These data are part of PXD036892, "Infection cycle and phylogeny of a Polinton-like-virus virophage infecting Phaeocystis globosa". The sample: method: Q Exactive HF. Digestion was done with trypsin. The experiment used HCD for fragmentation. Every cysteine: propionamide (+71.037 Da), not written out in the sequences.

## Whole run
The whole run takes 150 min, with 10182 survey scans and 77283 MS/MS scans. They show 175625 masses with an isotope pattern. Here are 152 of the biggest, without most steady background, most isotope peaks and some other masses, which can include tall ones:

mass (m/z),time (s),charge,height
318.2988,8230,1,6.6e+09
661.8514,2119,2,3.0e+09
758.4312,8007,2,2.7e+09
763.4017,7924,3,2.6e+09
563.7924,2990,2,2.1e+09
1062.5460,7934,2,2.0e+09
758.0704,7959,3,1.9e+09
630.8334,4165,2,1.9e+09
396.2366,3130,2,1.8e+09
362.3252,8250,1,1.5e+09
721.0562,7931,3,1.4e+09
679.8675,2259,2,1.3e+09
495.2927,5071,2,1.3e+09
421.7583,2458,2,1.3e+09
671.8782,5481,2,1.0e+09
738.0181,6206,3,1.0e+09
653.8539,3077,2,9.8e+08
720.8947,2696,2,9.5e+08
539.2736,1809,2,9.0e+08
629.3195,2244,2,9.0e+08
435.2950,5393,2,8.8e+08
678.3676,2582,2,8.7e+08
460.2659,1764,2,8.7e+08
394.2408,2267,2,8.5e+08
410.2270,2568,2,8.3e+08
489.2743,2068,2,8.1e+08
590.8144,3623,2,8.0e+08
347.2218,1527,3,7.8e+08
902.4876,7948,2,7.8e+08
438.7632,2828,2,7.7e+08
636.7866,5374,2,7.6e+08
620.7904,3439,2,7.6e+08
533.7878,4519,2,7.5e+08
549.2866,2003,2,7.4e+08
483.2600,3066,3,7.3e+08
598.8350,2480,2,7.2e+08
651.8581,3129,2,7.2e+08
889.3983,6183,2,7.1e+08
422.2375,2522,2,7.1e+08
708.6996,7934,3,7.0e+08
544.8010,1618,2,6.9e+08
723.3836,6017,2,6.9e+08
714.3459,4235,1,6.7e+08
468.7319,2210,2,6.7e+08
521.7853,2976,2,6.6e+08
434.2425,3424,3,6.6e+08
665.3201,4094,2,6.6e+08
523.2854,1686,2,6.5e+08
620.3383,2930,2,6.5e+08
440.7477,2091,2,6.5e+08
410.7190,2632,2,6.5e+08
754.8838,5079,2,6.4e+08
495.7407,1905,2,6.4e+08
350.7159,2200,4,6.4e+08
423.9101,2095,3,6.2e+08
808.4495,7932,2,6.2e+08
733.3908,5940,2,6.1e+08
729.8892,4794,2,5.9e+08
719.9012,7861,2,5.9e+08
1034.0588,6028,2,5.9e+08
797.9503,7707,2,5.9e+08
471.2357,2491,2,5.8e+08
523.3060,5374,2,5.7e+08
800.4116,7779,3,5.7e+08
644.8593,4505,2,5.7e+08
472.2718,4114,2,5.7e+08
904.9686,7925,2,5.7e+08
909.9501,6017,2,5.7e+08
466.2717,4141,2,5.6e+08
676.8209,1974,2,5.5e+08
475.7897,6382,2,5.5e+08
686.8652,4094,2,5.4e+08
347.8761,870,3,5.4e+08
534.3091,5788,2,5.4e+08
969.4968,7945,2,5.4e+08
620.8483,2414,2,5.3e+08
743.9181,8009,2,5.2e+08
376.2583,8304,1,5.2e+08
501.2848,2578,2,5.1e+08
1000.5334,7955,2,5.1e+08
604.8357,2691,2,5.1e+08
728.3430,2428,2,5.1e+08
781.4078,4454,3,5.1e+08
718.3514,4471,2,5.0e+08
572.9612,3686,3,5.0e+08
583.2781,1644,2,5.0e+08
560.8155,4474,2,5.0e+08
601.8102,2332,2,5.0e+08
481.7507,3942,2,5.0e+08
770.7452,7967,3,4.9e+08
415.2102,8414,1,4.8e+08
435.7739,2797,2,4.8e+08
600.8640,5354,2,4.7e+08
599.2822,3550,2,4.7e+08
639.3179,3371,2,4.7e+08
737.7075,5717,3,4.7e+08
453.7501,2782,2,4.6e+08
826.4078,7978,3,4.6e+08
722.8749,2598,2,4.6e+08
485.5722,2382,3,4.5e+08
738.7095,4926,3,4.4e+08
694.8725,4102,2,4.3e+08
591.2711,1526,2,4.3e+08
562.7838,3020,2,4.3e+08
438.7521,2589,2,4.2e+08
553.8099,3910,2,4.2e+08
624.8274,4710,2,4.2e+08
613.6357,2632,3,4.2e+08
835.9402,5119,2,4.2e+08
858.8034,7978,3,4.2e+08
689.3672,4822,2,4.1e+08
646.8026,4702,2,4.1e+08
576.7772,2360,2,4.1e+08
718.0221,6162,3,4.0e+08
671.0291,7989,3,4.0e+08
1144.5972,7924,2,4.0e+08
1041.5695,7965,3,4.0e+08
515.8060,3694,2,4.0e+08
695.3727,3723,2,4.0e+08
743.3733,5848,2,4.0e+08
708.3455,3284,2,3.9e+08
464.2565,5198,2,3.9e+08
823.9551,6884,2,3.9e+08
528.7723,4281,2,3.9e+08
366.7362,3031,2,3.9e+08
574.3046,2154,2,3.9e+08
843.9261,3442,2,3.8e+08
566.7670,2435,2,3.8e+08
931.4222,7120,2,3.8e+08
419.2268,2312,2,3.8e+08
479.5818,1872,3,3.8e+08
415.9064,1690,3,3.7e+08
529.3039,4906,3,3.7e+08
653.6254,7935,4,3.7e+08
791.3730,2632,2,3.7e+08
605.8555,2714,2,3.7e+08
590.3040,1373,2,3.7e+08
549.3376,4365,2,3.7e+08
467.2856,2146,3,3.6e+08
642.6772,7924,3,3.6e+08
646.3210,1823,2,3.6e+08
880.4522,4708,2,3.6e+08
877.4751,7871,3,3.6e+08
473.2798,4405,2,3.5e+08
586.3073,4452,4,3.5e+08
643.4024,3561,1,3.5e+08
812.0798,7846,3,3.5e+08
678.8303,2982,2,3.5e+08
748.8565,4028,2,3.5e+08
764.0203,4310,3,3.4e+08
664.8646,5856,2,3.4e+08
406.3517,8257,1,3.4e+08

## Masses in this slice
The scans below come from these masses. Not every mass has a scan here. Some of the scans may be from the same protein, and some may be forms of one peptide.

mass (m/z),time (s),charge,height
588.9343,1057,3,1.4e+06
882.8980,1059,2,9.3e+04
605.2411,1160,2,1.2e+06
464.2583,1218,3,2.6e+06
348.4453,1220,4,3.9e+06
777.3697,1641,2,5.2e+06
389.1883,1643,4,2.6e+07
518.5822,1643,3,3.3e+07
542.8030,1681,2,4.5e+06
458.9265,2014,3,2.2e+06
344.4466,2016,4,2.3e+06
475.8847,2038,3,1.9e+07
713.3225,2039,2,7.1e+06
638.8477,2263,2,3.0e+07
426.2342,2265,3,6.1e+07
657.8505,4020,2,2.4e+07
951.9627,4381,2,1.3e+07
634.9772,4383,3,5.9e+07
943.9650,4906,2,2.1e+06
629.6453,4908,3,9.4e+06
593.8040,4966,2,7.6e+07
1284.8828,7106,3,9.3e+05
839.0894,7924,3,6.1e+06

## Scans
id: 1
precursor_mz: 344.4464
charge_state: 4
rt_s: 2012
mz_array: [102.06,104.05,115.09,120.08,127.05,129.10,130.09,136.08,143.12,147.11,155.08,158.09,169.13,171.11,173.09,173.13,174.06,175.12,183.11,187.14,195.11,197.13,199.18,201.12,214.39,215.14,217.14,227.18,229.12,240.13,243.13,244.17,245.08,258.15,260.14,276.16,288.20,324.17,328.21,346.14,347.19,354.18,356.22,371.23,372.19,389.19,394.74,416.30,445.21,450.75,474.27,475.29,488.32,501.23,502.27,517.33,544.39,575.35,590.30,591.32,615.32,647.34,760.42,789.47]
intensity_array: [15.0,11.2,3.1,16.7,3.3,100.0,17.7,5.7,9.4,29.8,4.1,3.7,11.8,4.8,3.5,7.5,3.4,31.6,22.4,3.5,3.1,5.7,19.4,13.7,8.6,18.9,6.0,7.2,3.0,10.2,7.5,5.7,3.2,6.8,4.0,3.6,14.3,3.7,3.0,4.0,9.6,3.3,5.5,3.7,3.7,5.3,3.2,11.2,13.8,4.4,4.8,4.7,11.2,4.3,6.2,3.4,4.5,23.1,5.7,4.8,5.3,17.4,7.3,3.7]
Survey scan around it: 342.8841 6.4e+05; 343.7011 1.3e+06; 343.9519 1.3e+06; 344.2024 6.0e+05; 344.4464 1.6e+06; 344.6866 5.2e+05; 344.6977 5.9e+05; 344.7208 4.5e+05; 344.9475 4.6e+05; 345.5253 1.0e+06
Putative peptide: LMKEILGDKAEK (99%)
Protein: Histidine kinase/HSP90-like ATPase domain-containing protein (PANT1444_LOCUS2762, A0A6T7NR60, Phaeocystis antarctica)
Annotated peaks: [(147.11, "y1"), (347.19, "y3"), (475.29, "y4"), (590.30, "y5"), (647.34, "y6"), (324.17, "y6++"), (760.42, "y7"), (502.27, "b4"), (450.75, "b8++"), (129.10, "y1-H2O"), (130.09, "y1-NH3"), (258.15, "y2-H2O"), (217.14, "a2"), (474.27, "a4"), (356.22, "internal EIL"), (371.23, "internal KEI"), (372.19, "internal GDKA"), (389.19, "internal MKE"), (102.06, "immonium E"), (104.05, "immonium M")]

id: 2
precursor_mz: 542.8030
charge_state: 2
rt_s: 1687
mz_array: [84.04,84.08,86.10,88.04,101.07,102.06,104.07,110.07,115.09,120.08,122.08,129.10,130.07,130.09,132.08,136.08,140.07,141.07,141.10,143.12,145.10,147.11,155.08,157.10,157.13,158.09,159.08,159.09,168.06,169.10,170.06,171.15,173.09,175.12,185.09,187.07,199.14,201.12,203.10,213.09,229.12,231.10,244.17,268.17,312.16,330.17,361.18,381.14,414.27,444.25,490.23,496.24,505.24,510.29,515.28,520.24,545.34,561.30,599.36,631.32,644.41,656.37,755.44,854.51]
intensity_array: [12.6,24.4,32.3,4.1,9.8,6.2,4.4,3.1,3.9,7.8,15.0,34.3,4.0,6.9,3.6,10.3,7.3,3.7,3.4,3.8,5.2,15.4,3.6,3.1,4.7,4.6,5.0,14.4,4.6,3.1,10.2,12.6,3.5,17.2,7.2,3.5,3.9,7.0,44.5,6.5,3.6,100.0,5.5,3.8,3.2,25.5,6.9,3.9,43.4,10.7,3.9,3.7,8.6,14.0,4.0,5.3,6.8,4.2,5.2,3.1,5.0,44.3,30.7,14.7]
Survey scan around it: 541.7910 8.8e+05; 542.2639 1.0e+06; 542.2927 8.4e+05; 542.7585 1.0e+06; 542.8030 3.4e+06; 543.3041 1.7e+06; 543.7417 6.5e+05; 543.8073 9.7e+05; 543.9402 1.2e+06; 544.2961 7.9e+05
Putative peptide: TEVVGGQPGLK (99%)
Protein: Thioesterase domain-containing protein (PANT1444_LOCUS20609, A0A7S0I4T6, Phaeocystis antarctica)
Annotated peaks: [(147.11, "y1"), (414.27, "y4"), (599.36, "y6"), (656.37, "y7"), (755.44, "y8"), (854.51, "y9"), (231.10, "b2"), (330.17, "b3"), (129.10, "y1-H2O"), (130.09, "y1-NH3"), (213.09, "b2-H2O"), (312.16, "b3-H2O"), (203.10, "a2"), (155.08, "internal PG"), (157.10, "internal VG"), (171.15, "internal VV-CO"), (199.14, "internal VV"), (201.12, "internal EV-CO"), (229.12, "internal EV"), (268.17, "internal PGL"), (84.04, "immonium E-H2O"), (84.08, "immonium K-NH3"), (86.10, "immonium L/I"), (101.07, "immonium Q"), (102.06, "immonium E")]

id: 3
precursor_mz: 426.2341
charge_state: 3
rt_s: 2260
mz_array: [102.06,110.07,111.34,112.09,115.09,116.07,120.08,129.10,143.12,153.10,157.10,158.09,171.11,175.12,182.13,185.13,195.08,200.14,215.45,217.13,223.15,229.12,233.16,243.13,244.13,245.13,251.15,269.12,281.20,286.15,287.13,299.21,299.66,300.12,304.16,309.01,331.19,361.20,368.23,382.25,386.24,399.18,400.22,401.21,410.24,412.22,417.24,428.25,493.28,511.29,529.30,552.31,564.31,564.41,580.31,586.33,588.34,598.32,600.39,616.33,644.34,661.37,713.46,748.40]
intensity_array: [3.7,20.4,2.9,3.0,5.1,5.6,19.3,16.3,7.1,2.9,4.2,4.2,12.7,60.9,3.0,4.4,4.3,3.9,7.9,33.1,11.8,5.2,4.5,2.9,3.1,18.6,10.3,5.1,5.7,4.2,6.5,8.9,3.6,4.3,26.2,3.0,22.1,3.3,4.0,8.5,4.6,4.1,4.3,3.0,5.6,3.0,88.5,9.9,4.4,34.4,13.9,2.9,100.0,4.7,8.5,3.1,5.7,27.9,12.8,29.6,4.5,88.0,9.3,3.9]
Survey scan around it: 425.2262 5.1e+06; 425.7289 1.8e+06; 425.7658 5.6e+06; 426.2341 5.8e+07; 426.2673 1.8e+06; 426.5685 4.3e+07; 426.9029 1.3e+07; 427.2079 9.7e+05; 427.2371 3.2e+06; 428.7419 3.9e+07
Putative peptide: KAVETSPFIER (99%)
Protein: Histidine kinase/HSP90-like ATPase domain-containing protein (PANT1444_LOCUS2762, A0A6T7NR60, Phaeocystis antarctica)
Annotated peaks: [(175.12, "y1"), (304.16, "y2"), (417.24, "y3"), (564.31, "y4"), (661.37, "y5"), (331.19, "y5++"), (748.40, "y6"), (200.14, "b2"), (299.21, "b3"), (428.25, "b4"), (529.30, "b5"), (616.33, "b6"), (158.09, "y1-NH3"), (286.15, "y2-H2O"), (287.13, "y2-NH3"), (400.22, "y3-NH3"), (644.34, "y5-NH3"), (182.13, "b2-H2O"), (281.20, "b3-H2O"), (410.24, "b4-H2O"), (511.29, "b5-H2O"), (598.32, "b6-H2O"), (299.66, "b6-H2O++"), (588.34, "a6"), (143.12, "internal AV-CO"), (171.11, "internal AV"), (217.13, "internal PF-CO"), (229.12, "internal VE"), (243.13, "internal IE"), (245.13, "internal PF"), (102.06, "immonium E"), (112.09, "immonium R-NH3"), (120.08, "immonium F")]

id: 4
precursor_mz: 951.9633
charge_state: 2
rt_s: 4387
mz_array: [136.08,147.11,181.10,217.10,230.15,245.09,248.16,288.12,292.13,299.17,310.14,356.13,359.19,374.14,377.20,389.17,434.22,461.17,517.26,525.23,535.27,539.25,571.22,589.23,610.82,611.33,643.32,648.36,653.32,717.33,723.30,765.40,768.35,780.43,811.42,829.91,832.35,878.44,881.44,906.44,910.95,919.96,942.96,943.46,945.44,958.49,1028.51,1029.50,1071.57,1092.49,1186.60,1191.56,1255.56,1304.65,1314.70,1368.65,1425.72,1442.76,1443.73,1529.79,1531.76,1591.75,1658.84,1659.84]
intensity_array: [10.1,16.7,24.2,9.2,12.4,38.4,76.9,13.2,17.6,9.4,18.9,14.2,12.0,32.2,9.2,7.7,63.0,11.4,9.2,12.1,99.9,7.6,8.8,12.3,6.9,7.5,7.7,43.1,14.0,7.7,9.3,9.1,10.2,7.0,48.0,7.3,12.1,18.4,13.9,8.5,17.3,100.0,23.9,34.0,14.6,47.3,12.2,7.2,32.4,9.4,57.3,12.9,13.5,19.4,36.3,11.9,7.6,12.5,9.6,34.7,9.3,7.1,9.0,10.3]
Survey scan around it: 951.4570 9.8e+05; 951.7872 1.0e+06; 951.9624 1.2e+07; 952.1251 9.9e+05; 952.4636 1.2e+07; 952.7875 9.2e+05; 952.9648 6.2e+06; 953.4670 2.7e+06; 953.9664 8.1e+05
Putative peptide: none found

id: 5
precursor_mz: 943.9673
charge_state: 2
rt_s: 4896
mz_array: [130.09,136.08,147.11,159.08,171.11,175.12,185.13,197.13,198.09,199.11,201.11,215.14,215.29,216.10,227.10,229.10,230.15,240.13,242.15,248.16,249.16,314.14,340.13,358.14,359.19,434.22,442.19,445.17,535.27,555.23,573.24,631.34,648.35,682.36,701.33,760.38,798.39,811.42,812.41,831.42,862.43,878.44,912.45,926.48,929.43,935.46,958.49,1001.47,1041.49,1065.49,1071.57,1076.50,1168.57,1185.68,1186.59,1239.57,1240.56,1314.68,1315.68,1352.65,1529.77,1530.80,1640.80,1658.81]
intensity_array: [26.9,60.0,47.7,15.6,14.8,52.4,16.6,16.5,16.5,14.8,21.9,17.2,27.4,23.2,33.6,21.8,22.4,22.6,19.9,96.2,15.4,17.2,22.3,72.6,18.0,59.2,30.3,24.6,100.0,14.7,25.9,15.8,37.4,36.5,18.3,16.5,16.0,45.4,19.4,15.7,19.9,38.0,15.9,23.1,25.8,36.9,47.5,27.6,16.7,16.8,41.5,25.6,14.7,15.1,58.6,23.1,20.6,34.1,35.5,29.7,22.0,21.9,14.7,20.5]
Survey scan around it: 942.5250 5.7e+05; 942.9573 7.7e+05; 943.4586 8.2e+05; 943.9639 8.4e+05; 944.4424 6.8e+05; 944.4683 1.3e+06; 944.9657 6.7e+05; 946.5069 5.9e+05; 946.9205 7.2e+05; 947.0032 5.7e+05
Putative peptide: unknown

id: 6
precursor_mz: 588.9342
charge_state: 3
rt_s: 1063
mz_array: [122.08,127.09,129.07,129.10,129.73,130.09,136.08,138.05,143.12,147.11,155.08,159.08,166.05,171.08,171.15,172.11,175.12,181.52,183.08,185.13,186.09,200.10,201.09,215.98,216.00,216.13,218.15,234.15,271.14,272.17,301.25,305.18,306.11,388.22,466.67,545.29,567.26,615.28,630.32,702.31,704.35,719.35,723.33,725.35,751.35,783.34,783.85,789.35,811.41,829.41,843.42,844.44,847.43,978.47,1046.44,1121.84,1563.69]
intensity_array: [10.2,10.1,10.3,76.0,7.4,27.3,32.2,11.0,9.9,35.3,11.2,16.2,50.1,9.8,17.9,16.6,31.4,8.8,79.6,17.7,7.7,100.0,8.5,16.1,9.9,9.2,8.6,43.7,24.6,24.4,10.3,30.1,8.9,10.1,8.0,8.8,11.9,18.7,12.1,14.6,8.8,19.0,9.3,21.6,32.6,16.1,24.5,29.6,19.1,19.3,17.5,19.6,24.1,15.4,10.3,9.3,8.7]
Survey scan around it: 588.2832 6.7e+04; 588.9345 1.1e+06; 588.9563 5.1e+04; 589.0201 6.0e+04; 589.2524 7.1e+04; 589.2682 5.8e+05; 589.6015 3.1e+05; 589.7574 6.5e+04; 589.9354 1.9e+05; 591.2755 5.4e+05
Putative peptide: AQALRDSSM[+15.9949]SSYM[+15.9949]ASK (99%)
Protein: Histidine kinase/HSP90-like ATPase domain-containing protein (PANT1444_LOCUS2762, A0A6T7NR60, Phaeocystis antarctica)
Annotated peaks: [(147.11, "y1"), (234.15, "y2"), (305.18, "y3"), (615.28, "y5"), (702.31, "y6"), (789.35, "y7"), (783.34, "y14++"), (200.10, "b2"), (271.14, "b3"), (129.10, "y1-H2O"), (130.09, "y1-NH3"), (216.13, "y2-H2O"), (725.35, "y7-CH4SO"), (1046.44, "y10-CH4SO"), (751.35, "y14-CH4SO++"), (183.08, "b2-NH3"), (811.41, "b8-H2O"), (172.11, "a2"), (159.08, "internal AS"), (185.13, "internal AL"), (306.11, "internal M[+15.9949]AS"), (136.08, "immonium Y"), (783.85, "y14++ M+1")]

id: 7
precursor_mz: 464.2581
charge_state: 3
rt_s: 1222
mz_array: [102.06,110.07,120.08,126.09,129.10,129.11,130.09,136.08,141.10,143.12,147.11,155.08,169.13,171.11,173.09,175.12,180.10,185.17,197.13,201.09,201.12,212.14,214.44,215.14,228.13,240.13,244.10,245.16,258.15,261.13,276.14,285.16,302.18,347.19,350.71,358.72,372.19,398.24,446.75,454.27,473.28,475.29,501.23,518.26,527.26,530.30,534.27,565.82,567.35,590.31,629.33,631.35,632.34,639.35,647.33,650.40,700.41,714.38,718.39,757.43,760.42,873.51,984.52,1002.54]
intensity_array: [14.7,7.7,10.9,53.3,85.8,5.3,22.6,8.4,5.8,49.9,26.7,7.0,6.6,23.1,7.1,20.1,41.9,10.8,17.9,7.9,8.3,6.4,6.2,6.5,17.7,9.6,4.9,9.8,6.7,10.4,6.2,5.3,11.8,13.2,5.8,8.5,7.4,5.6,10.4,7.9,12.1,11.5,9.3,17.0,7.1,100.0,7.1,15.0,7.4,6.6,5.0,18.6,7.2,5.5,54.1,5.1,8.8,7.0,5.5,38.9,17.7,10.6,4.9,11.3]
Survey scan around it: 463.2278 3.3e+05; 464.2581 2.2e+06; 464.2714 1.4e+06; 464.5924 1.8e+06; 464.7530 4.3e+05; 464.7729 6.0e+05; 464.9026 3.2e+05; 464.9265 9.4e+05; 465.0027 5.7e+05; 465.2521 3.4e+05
Relative to scan 1, the neutral mass is about 16.00 Da heavier. Recurring here: that scan's y1, y3, y4, y5, y6 and y7. Shifted by that mass: that scan's b4 to 518.26.
Putative peptide: LM[+15.9949]KEILGDKAEK (99%)
Protein: Histidine kinase/HSP90-like ATPase domain-containing protein (PANT1444_LOCUS2762, A0A6T7NR60, Phaeocystis antarctica)
Annotated peaks: [(147.11, "y1"), (347.19, "y3"), (475.29, "y4"), (590.31, "y5"), (647.33, "y6"), (760.42, "y7"), (873.51, "y8"), (1002.54, "y9"), (565.82, "y10++"), (639.35, "y11++"), (261.13, "b2"), (518.26, "b4"), (631.35, "b5"), (129.10, "y1-H2O"), (130.09, "y1-NH3"), (258.15, "y2-H2O"), (629.33, "y6-H2O"), (984.52, "y9-H2O"), (197.13, "b2-CH4SO"), (372.19, "b3-NH3"), (454.27, "b4-CH4SO"), (501.23, "b4-NH3"), (567.35, "b5-CH4SO"), (102.06, "immonium E")]

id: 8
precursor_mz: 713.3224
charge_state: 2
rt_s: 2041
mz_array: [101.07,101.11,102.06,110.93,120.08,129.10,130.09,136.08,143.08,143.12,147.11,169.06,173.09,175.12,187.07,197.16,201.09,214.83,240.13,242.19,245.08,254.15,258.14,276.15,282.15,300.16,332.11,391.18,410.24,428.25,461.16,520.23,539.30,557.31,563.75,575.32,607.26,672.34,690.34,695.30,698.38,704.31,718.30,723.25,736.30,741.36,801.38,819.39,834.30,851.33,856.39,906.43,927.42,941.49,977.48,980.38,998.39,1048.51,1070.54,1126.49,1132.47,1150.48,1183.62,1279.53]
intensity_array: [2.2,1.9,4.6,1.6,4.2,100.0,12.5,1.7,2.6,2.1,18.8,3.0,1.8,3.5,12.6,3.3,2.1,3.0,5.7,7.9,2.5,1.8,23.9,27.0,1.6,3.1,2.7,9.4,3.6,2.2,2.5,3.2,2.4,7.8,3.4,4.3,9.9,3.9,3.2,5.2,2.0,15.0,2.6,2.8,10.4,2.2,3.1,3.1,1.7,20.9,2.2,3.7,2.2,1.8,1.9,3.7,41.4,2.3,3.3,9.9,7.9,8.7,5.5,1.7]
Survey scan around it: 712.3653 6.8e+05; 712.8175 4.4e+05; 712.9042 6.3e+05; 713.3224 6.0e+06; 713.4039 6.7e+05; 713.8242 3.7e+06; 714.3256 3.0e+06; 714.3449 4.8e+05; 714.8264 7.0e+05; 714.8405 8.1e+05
Putative peptide: EGLKFDESEDEK (99%)
Protein: Histidine kinase/HSP90-like ATPase domain-containing protein (PANT1444_LOCUS2762, A0A6T7NR60, Phaeocystis antarctica)
Annotated peaks: [(147.11, "y1"), (276.15, "y2"), (391.18, "y3"), (520.23, "y4"), (607.26, "y5"), (736.30, "y6"), (851.33, "y7"), (998.39, "y8"), (1126.49, "y9"), (563.75, "y9++"), (187.07, "b2"), (300.16, "b3"), (428.25, "b4"), (575.32, "b5"), (690.34, "b6"), (819.39, "b7"), (906.43, "b8"), (1150.48, "b10"), (1279.53, "b11"), (129.10, "y1-H2O"), (130.09, "y1-NH3"), (258.14, "y2-H2O"), (718.30, "y6-H2O"), (834.30, "y7-NH3"), (980.38, "y8-H2O"), (169.06, "b2-H2O"), (282.15, "b3-H2O"), (410.24, "b4-H2O"), (557.31, "b5-H2O"), (672.34, "b6-H2O"), (801.38, "b7-H2O"), (1132.47, "b10-H2O"), (102.06, "a1"), (704.31, "prec-H2O++"), (242.19, "internal LK"), (245.08, "internal DE"), (332.11, "internal DES"), (101.11, "immonium K"), (120.08, "immonium F")]

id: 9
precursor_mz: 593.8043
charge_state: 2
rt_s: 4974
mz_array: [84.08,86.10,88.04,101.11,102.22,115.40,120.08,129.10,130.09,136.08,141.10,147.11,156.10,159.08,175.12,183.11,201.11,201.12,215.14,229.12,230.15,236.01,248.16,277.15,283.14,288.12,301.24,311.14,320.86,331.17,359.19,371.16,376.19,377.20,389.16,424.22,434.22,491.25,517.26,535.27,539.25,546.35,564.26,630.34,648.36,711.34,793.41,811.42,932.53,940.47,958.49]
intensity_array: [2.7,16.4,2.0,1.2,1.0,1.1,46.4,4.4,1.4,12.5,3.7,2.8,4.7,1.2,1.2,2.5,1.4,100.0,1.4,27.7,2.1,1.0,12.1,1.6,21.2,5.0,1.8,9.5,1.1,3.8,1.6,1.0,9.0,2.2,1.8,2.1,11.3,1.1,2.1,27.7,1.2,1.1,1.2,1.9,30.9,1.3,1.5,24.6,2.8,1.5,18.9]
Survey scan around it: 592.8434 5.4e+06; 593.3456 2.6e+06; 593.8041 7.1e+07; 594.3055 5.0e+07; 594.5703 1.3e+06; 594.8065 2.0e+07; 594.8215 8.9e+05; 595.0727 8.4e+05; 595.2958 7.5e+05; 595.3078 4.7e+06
Putative peptide: no confident match

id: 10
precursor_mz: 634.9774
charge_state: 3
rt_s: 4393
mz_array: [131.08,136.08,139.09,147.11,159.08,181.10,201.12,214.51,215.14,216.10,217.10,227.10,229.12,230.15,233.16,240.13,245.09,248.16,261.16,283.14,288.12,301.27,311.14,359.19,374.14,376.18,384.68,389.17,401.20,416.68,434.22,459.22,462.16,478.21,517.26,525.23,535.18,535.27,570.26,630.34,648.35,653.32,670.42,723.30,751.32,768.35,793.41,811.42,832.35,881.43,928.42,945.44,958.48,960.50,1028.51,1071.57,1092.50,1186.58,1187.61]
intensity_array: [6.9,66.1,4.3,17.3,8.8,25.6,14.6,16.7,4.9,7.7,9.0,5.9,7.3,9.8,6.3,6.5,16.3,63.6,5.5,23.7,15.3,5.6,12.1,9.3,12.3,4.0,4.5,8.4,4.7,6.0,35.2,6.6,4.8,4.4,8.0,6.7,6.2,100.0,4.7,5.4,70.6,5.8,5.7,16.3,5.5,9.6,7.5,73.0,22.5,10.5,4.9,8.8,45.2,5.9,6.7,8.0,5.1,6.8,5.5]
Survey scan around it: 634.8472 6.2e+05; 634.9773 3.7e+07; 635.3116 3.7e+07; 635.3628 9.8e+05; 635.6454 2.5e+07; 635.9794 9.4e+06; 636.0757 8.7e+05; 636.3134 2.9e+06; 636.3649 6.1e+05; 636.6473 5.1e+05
Putative peptide: unassigned

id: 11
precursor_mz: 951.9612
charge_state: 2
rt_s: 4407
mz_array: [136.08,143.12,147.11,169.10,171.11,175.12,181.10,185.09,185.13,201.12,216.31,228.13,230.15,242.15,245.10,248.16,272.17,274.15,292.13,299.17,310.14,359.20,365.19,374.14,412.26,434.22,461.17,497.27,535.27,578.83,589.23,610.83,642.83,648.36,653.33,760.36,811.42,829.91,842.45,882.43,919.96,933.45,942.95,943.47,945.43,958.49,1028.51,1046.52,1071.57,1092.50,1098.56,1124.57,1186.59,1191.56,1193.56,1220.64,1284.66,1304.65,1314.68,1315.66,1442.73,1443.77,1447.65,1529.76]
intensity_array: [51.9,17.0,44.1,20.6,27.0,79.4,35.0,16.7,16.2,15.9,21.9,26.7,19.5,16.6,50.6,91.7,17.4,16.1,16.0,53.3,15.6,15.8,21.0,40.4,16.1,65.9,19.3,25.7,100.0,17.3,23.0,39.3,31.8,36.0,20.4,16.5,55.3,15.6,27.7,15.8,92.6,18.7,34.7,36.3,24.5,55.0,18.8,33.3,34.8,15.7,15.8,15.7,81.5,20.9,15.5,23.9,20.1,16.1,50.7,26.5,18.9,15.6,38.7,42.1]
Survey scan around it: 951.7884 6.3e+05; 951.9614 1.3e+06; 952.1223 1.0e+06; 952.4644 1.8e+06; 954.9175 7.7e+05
Putative peptide: M[+15.9949]PESQKDIFYITGESK[+14.0157] (60%)
Protein: Histidine kinase/HSP90-like ATPase domain-containing protein (PANT1444_LOCUS2762, A0A6T7NR60, Phaeocystis antarctica), if the peptide is right
Annotated peaks: [(248.16, "y2"), (434.22, "y4"), (535.27, "y5"), (648.36, "y6"), (811.42, "y7"), (958.49, "y8"), (1071.57, "y9"), (1186.59, "y10"), (1314.68, "y11"), (1442.73, "y12"), (1529.76, "y13"), (829.91, "y14++"), (245.10, "b2"), (374.14, "b3"), (461.17, "b4"), (589.23, "b5"), (945.43, "b8"), (1092.50, "b9"), (143.12, "y1-H2O"), (230.15, "y2-H2O"), (359.20, "y3-H2O"), (181.10, "b2-CH4SO"), (310.14, "b3-CH4SO"), (653.33, "b6-CH4SO"), (1028.51, "b9-CH4SO"), (1191.56, "b10-CH4SO"), (1304.65, "b11-CH4SO"), (919.96, "prec-CH4SO++"), (942.95, "prec-H2O++"), (136.08, "immonium Y")]

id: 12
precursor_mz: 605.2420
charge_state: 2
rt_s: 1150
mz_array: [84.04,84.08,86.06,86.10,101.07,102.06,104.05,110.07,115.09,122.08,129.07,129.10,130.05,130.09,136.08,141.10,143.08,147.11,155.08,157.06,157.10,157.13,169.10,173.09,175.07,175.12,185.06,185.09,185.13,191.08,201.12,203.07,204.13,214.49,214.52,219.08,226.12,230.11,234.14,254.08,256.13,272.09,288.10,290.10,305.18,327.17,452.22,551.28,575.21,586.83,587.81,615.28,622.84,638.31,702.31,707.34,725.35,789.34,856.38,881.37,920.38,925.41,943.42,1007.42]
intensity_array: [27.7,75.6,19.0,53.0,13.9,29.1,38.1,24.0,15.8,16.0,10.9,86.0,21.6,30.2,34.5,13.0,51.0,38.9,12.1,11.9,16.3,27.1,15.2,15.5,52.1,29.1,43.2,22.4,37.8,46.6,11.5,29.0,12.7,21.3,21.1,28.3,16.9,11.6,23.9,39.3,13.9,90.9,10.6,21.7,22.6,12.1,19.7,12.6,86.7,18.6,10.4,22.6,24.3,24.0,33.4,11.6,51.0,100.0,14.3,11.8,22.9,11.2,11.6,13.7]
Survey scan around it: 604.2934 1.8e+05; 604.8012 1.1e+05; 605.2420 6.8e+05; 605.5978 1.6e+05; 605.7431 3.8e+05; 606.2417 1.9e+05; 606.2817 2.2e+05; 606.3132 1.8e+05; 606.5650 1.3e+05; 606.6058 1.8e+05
Against scan 6, this peptide measures about 555.31 Da lighter. The peaks in common include scan 6's y1, y2, y3, y5, y6 and y7.
Putative peptide: DSSMSSYM[+15.9949]ASK (99%)
Protein: Histidine kinase/HSP90-like ATPase domain-containing protein (PANT1444_LOCUS2762, A0A6T7NR60, Phaeocystis antarctica)
Annotated peaks: [(147.11, "y1"), (234.14, "y2"), (305.18, "y3"), (452.22, "y4"), (615.28, "y5"), (702.31, "y6"), (789.34, "y7"), (920.38, "y8"), (1007.42, "y9"), (203.07, "b2"), (290.10, "b3"), (129.10, "y1-H2O"), (130.09, "y1-NH3"), (551.28, "y5-CH4SO"), (638.31, "y6-CH4SO"), (725.35, "y7-CH4SO"), (943.42, "y9-CH4SO"), (185.06, "b2-H2O"), (272.09, "b3-H2O"), (175.07, "a2"), (84.08, "immonium K-NH3"), (104.05, "immonium M"), (136.08, "immonium Y")]

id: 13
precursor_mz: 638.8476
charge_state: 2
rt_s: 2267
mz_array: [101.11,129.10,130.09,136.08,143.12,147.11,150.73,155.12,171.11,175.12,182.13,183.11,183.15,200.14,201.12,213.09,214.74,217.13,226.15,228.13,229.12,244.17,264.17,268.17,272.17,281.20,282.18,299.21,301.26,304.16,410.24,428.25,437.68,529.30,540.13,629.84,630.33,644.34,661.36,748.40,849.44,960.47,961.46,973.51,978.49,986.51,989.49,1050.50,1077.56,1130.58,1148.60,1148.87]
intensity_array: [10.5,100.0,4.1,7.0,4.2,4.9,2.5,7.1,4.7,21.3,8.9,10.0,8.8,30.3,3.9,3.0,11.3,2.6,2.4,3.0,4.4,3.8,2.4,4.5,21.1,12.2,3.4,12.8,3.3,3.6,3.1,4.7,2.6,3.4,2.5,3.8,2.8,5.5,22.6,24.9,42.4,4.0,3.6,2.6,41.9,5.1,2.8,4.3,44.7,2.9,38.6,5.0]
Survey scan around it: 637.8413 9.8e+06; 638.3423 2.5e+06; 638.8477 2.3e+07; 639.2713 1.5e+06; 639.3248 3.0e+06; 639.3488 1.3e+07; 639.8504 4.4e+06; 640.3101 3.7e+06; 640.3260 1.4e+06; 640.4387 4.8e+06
The same neutral mass as scan 3, in a different charge state and at about the same time. Recurring here: scan 3's b2, b3, b4, b5, y1, y2, y5 and y6.
Putative peptide: KAVETSPFIER (99%)
Protein: Histidine kinase/HSP90-like ATPase domain-containing protein (PANT1444_LOCUS2762, A0A6T7NR60, Phaeocystis antarctica)
Annotated peaks: [(175.12, "y1"), (304.16, "y2"), (661.36, "y5"), (748.40, "y6"), (849.44, "y7"), (978.49, "y8"), (1077.56, "y9"), (1148.60, "y10"), (200.14, "b2"), (299.21, "b3"), (428.25, "b4"), (529.30, "b5"), (644.34, "y5-NH3"), (960.47, "y8-H2O"), (961.46, "y8-NH3"), (1130.58, "y10-H2O"), (182.13, "b2-H2O"), (183.11, "b2-NH3"), (281.20, "b3-H2O"), (282.18, "b3-NH3"), (410.24, "b4-H2O"), (101.11, "a1"), (629.84, "prec-H2O++"), (630.33, "prec-NH3++"), (143.12, "internal AV-CO"), (171.11, "internal AV"), (201.12, "internal VE-CO"), (229.12, "internal VE")]

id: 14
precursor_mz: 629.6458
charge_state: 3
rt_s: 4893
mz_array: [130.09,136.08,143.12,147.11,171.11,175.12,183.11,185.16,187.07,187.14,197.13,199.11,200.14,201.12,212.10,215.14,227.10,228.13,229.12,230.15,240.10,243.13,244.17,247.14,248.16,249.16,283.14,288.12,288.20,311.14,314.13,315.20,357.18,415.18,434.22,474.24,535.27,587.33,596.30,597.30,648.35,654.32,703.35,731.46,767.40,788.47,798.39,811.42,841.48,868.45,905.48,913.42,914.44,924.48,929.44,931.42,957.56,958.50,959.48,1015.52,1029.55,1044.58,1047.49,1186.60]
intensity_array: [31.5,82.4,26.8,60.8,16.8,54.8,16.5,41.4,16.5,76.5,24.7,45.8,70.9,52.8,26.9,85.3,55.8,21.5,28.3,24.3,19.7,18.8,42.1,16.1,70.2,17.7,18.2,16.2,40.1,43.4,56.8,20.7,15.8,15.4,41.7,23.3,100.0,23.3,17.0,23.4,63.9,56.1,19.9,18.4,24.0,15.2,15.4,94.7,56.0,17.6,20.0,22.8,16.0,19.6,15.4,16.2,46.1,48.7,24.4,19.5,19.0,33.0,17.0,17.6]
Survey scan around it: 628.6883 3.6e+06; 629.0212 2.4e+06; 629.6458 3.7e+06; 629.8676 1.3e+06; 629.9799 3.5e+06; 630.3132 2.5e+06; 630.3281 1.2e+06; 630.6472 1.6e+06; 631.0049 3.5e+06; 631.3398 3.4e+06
Putative peptide: no confident match

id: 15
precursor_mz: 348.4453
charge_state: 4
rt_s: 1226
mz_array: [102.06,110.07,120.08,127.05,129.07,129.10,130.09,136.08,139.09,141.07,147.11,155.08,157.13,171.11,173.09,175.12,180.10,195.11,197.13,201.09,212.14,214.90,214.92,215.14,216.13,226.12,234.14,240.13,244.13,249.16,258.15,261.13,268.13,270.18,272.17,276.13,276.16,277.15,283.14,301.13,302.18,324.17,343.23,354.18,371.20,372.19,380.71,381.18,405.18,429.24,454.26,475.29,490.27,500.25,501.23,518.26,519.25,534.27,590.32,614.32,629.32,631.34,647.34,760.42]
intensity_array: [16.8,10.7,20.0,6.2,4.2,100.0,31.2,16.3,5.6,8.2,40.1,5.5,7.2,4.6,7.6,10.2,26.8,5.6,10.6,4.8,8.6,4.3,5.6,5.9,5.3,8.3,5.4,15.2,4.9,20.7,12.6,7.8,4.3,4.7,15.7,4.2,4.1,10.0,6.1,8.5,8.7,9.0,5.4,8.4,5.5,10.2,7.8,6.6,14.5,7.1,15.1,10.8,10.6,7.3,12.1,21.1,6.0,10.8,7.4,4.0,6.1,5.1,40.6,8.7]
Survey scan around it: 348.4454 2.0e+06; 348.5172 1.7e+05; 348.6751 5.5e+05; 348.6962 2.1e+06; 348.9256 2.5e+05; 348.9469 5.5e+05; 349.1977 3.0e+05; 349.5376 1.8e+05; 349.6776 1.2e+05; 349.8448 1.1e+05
Same neutral mass as scan 7, at another charge and at about the same time. Recurring here: that scan's b2, b4, b5, y1, y4, y5, y6 and y7.
Putative peptide: LM[+15.9949]KEILGDKAEK (99%)
Protein: Histidine kinase/HSP90-like ATPase domain-containing protein (PANT1444_LOCUS2762, A0A6T7NR60, Phaeocystis antarctica)
Annotated peaks: [(147.11, "y1"), (276.16, "y2"), (475.29, "y4"), (590.32, "y5"), (647.34, "y6"), (324.17, "y6++"), (760.42, "y7"), (380.71, "y7++"), (261.13, "b2"), (195.11, "b3++"), (518.26, "b4"), (631.34, "b5"), (129.10, "y1-H2O"), (130.09, "y1-NH3"), (258.15, "y2-H2O"), (629.32, "y6-H2O"), (197.13, "b2-CH4SO"), (372.19, "b3-NH3"), (454.26, "b4-CH4SO"), (500.25, "b4-H2O"), (501.23, "b4-NH3"), (614.32, "b5-NH3"), (490.27, "a4"), (405.18, "internal M[+15.9949]KE"), (102.06, "immonium E")]

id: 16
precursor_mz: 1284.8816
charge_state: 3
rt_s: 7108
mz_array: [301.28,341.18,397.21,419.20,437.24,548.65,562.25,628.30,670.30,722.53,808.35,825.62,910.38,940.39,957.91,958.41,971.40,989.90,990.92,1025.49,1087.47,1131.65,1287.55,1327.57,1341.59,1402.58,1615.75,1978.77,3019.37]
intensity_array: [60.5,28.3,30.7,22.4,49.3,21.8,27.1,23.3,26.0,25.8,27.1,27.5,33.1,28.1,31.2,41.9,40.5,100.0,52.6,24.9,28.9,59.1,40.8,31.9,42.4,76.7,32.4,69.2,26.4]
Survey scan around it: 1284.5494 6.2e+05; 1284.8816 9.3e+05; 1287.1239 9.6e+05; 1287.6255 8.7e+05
Putative peptide: LGLSIEDDDEAEDVEELPPLEEDNDESSKM[+15.9949]EEVD at M+2 (60%)
Protein: Histidine kinase/HSP90-like ATPase domain-containing protein (PANT1444_LOCUS2762, A0A6T7NR60, Phaeocystis antarctica), if the peptide is right
Annotated peaks: [(940.39, "y8"), (1978.77, "y17"), (989.90, "y17++"), (1087.47, "b10"), (1287.55, "b12"), (1402.58, "b13"), (957.91, "y17-CH4SO++"), (437.24, "internal ELPP"), (958.41, "y17-CH4SO++ M+1")]

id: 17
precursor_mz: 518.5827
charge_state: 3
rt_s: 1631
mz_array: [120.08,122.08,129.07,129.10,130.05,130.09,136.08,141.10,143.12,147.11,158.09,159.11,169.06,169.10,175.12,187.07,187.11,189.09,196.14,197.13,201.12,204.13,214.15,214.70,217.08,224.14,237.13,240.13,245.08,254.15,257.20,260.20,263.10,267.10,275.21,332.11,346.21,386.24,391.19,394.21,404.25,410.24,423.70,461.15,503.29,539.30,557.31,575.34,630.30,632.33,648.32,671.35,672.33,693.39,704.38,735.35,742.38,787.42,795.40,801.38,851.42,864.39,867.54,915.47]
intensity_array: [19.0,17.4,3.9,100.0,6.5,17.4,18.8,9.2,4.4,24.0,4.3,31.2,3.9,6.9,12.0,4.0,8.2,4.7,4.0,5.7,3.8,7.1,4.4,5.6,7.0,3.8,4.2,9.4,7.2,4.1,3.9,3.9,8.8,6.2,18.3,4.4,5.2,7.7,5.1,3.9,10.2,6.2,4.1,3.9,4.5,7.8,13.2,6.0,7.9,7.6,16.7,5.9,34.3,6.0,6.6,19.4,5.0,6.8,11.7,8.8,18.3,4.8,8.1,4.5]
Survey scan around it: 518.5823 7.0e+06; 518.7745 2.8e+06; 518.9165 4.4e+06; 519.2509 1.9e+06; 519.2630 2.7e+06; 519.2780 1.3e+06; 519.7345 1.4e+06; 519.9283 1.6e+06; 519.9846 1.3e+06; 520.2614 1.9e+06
Compared with scan 8, the neutral mass is about 128.10 Da heavier. Shared peaks include that scan's b2 and y1. Shifted by that mass: scan 8's y2 to 404.25 (y3 here), y4 to 648.32 (y5 here), y5 to 735.35 (y6 here), y6 to 864.39 (y7 here).
Putative peptide: EGLKFDESEDEKK (99%)
Protein: Histidine kinase/HSP90-like ATPase domain-containing protein (PANT1444_LOCUS2762, A0A6T7NR60, Phaeocystis antarctica)
Annotated peaks: [(147.11, "y1"), (275.21, "y2"), (404.25, "y3"), (648.32, "y5"), (735.35, "y6"), (864.39, "y7"), (187.07, "b2"), (129.10, "y1-H2O"), (130.09, "y1-NH3"), (257.20, "y2-H2O"), (386.24, "y3-H2O"), (630.30, "y5-H2O"), (423.70, "y7-H2O++"), (169.06, "b2-H2O"), (410.24, "b4-H2O"), (557.31, "b5-H2O"), (672.33, "b6-H2O"), (801.38, "b7-H2O"), (332.11, "internal DES"), (120.08, "immonium F")]

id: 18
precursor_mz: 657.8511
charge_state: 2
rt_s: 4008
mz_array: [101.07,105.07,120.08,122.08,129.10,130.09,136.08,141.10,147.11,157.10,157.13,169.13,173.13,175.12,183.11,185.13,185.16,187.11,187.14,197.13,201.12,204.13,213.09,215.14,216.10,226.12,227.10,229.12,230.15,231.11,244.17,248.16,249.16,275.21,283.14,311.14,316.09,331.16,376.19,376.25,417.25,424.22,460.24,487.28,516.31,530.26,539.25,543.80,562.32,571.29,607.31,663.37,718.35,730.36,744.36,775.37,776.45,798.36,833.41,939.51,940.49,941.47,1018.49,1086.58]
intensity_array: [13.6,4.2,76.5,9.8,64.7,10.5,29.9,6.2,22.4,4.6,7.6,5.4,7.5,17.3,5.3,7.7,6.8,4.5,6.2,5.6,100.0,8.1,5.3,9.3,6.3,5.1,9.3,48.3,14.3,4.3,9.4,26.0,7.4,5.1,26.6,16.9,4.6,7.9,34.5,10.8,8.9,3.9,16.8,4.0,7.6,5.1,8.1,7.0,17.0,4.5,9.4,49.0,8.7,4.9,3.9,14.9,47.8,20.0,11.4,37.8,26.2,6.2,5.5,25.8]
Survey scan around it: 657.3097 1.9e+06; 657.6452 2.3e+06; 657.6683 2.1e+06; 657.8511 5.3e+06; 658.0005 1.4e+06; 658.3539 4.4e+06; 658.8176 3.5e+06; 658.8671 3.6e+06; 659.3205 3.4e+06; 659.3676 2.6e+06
Putative peptide: DIFYITGE[+14.0157]SKK (40%); or DIFYITGESK[+14.0157]K (35%)
The site of the modification is ambiguous.
Protein: Histidine kinase/HSP90-like ATPase domain-containing protein (PANT1444_LOCUS2762, A0A6T7NR60, Phaeocystis antarctica), if the peptide is right
Annotated peaks under the best match: [(147.11, "y1"), (275.21, "y2"), (562.32, "y5"), (663.37, "y6"), (776.45, "y7"), (939.51, "y8"), (1086.58, "y9"), (543.80, "y9++"), (229.12, "b2"), (376.19, "b3"), (539.25, "b4"), (129.10, "y1-H2O"), (130.09, "y1-NH3"), (487.28, "y4-H2O"), (201.12, "a2"), (187.14, "internal IT-CO"), (197.13, "internal IT-H2O"), (215.14, "internal IT"), (283.14, "internal FY-CO"), (311.14, "internal FY"), (424.22, "internal IFY"), (120.08, "immonium F"), (136.08, "immonium Y")]

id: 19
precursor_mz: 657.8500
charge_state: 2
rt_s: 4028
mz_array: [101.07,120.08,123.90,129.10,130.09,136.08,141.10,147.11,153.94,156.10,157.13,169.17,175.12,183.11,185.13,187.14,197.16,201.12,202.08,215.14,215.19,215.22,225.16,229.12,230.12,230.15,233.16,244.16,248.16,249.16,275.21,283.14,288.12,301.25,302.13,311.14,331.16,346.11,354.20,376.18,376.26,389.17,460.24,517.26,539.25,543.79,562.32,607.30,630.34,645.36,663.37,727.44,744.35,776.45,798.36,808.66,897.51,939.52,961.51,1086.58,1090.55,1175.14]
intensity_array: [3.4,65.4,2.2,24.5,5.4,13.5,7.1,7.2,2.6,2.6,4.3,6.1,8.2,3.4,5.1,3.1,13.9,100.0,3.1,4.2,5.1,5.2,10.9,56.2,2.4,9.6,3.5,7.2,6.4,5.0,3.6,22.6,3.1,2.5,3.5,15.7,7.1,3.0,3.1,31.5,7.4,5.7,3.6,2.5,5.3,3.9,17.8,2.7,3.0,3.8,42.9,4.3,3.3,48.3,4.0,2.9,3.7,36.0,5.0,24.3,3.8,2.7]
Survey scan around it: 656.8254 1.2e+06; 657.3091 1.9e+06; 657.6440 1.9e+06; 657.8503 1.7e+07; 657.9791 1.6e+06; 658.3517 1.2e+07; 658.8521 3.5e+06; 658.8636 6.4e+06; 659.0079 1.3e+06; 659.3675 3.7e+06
Putative peptide: DIFYITGESK[+14.0157]K (50%); or DIFYITGE[+14.0157]SKK (25%)
The site of the modification is ambiguous.
Protein: Histidine kinase/HSP90-like ATPase domain-containing protein (PANT1444_LOCUS2762, A0A6T7NR60, Phaeocystis antarctica), if the peptide is right
Annotated peaks under the best match: [(147.11, "y1"), (376.26, "y3"), (562.32, "y5"), (663.37, "y6"), (776.45, "y7"), (939.52, "y8"), (1086.58, "y9"), (543.79, "y9++"), (229.12, "b2"), (376.18, "b3"), (539.25, "b4"), (129.10, "y1-H2O"), (130.09, "y1-NH3"), (645.36, "y6-H2O"), (201.12, "a2"), (187.14, "internal IT-CO"), (215.14, "internal IT"), (230.15, "internal SK[+14.0157]"), (283.14, "internal FY-CO"), (288.12, "internal TGE"), (311.14, "internal FY"), (120.08, "immonium F"), (136.08, "immonium Y")]

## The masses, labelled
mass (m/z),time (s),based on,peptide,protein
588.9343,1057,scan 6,AQALRDSSM[+15.9949]SSYM[+15.9949]ASK,Histidine kinase/HSP90-like ATPase domain-containing protein (A0A6T7NR60)
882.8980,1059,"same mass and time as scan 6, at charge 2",AQALRDSSM[+15.9949]SSYM[+15.9949]ASK,Histidine kinase/HSP90-like ATPase domain-containing protein (A0A6T7NR60)
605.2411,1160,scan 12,DSSMSSYM[+15.9949]ASK,Histidine kinase/HSP90-like ATPase domain-containing protein (A0A6T7NR60)
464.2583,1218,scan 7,LM[+15.9949]KEILGDKAEK,Histidine kinase/HSP90-like ATPase domain-containing protein (A0A6T7NR60)
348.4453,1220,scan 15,LM[+15.9949]KEILGDKAEK,Histidine kinase/HSP90-like ATPase domain-containing protein (A0A6T7NR60)
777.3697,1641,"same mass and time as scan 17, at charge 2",EGLKFDESEDEKK,Histidine kinase/HSP90-like ATPase domain-containing protein (A0A6T7NR60)
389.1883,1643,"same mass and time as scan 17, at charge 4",EGLKFDESEDEKK,Histidine kinase/HSP90-like ATPase domain-containing protein (A0A6T7NR60)
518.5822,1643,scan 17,EGLKFDESEDEKK,Histidine kinase/HSP90-like ATPase domain-containing protein (A0A6T7NR60)
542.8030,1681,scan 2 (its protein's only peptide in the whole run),TEVVGGQPGLK,Thioesterase domain-containing protein (A0A7S0I4T6) (rests on one peptide)
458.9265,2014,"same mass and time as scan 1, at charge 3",LMKEILGDKAEK,Histidine kinase/HSP90-like ATPase domain-containing protein (A0A6T7NR60)
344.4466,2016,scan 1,LMKEILGDKAEK,Histidine kinase/HSP90-like ATPase domain-containing protein (A0A6T7NR60)
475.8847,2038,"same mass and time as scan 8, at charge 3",EGLKFDESEDEK,Histidine kinase/HSP90-like ATPase domain-containing protein (A0A6T7NR60)
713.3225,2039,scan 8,EGLKFDESEDEK,Histidine kinase/HSP90-like ATPase domain-containing protein (A0A6T7NR60)
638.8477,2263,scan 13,KAVETSPFIER,Histidine kinase/HSP90-like ATPase domain-containing protein (A0A6T7NR60)
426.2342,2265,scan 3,KAVETSPFIER,Histidine kinase/HSP90-like ATPase domain-containing protein (A0A6T7NR60)
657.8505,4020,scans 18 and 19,DIFYITGESK[+14.0157]K (only a guess),"Histidine kinase/HSP90-like ATPase domain-containing protein (A0A6T7NR60), if the peptide is right"
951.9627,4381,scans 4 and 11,M[+15.9949]PESQKDIFYITGESK[+14.0157] (uncertain),"Histidine kinase/HSP90-like ATPase domain-containing protein (A0A6T7NR60), if the peptide is right"
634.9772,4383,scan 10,unassigned,-
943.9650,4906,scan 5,unassigned,-
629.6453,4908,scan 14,unassigned,-
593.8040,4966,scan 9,unassigned,-
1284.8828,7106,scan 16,LGLSIEDDDEAEDVEELPPLEEDNDESSKM[+15.9949]EEVD at M+2 (uncertain),"Histidine kinase/HSP90-like ATPase domain-containing protein (A0A6T7NR60), if the peptide is right"
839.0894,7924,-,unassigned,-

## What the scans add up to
- Scans 1, 3, 6, 7, 8, 12, 13, 15 and 17: 6 peptides of Histidine kinase/HSP90-like ATPase domain-containing protein (PANT1444_LOCUS2762, A0A6T7NR60, Phaeocystis antarctica). These scans cover residues 480-490, 527-539, 554-565 and 596-611 of its 707 residues. Scans 11, 16, 18 and 19 may belong here too.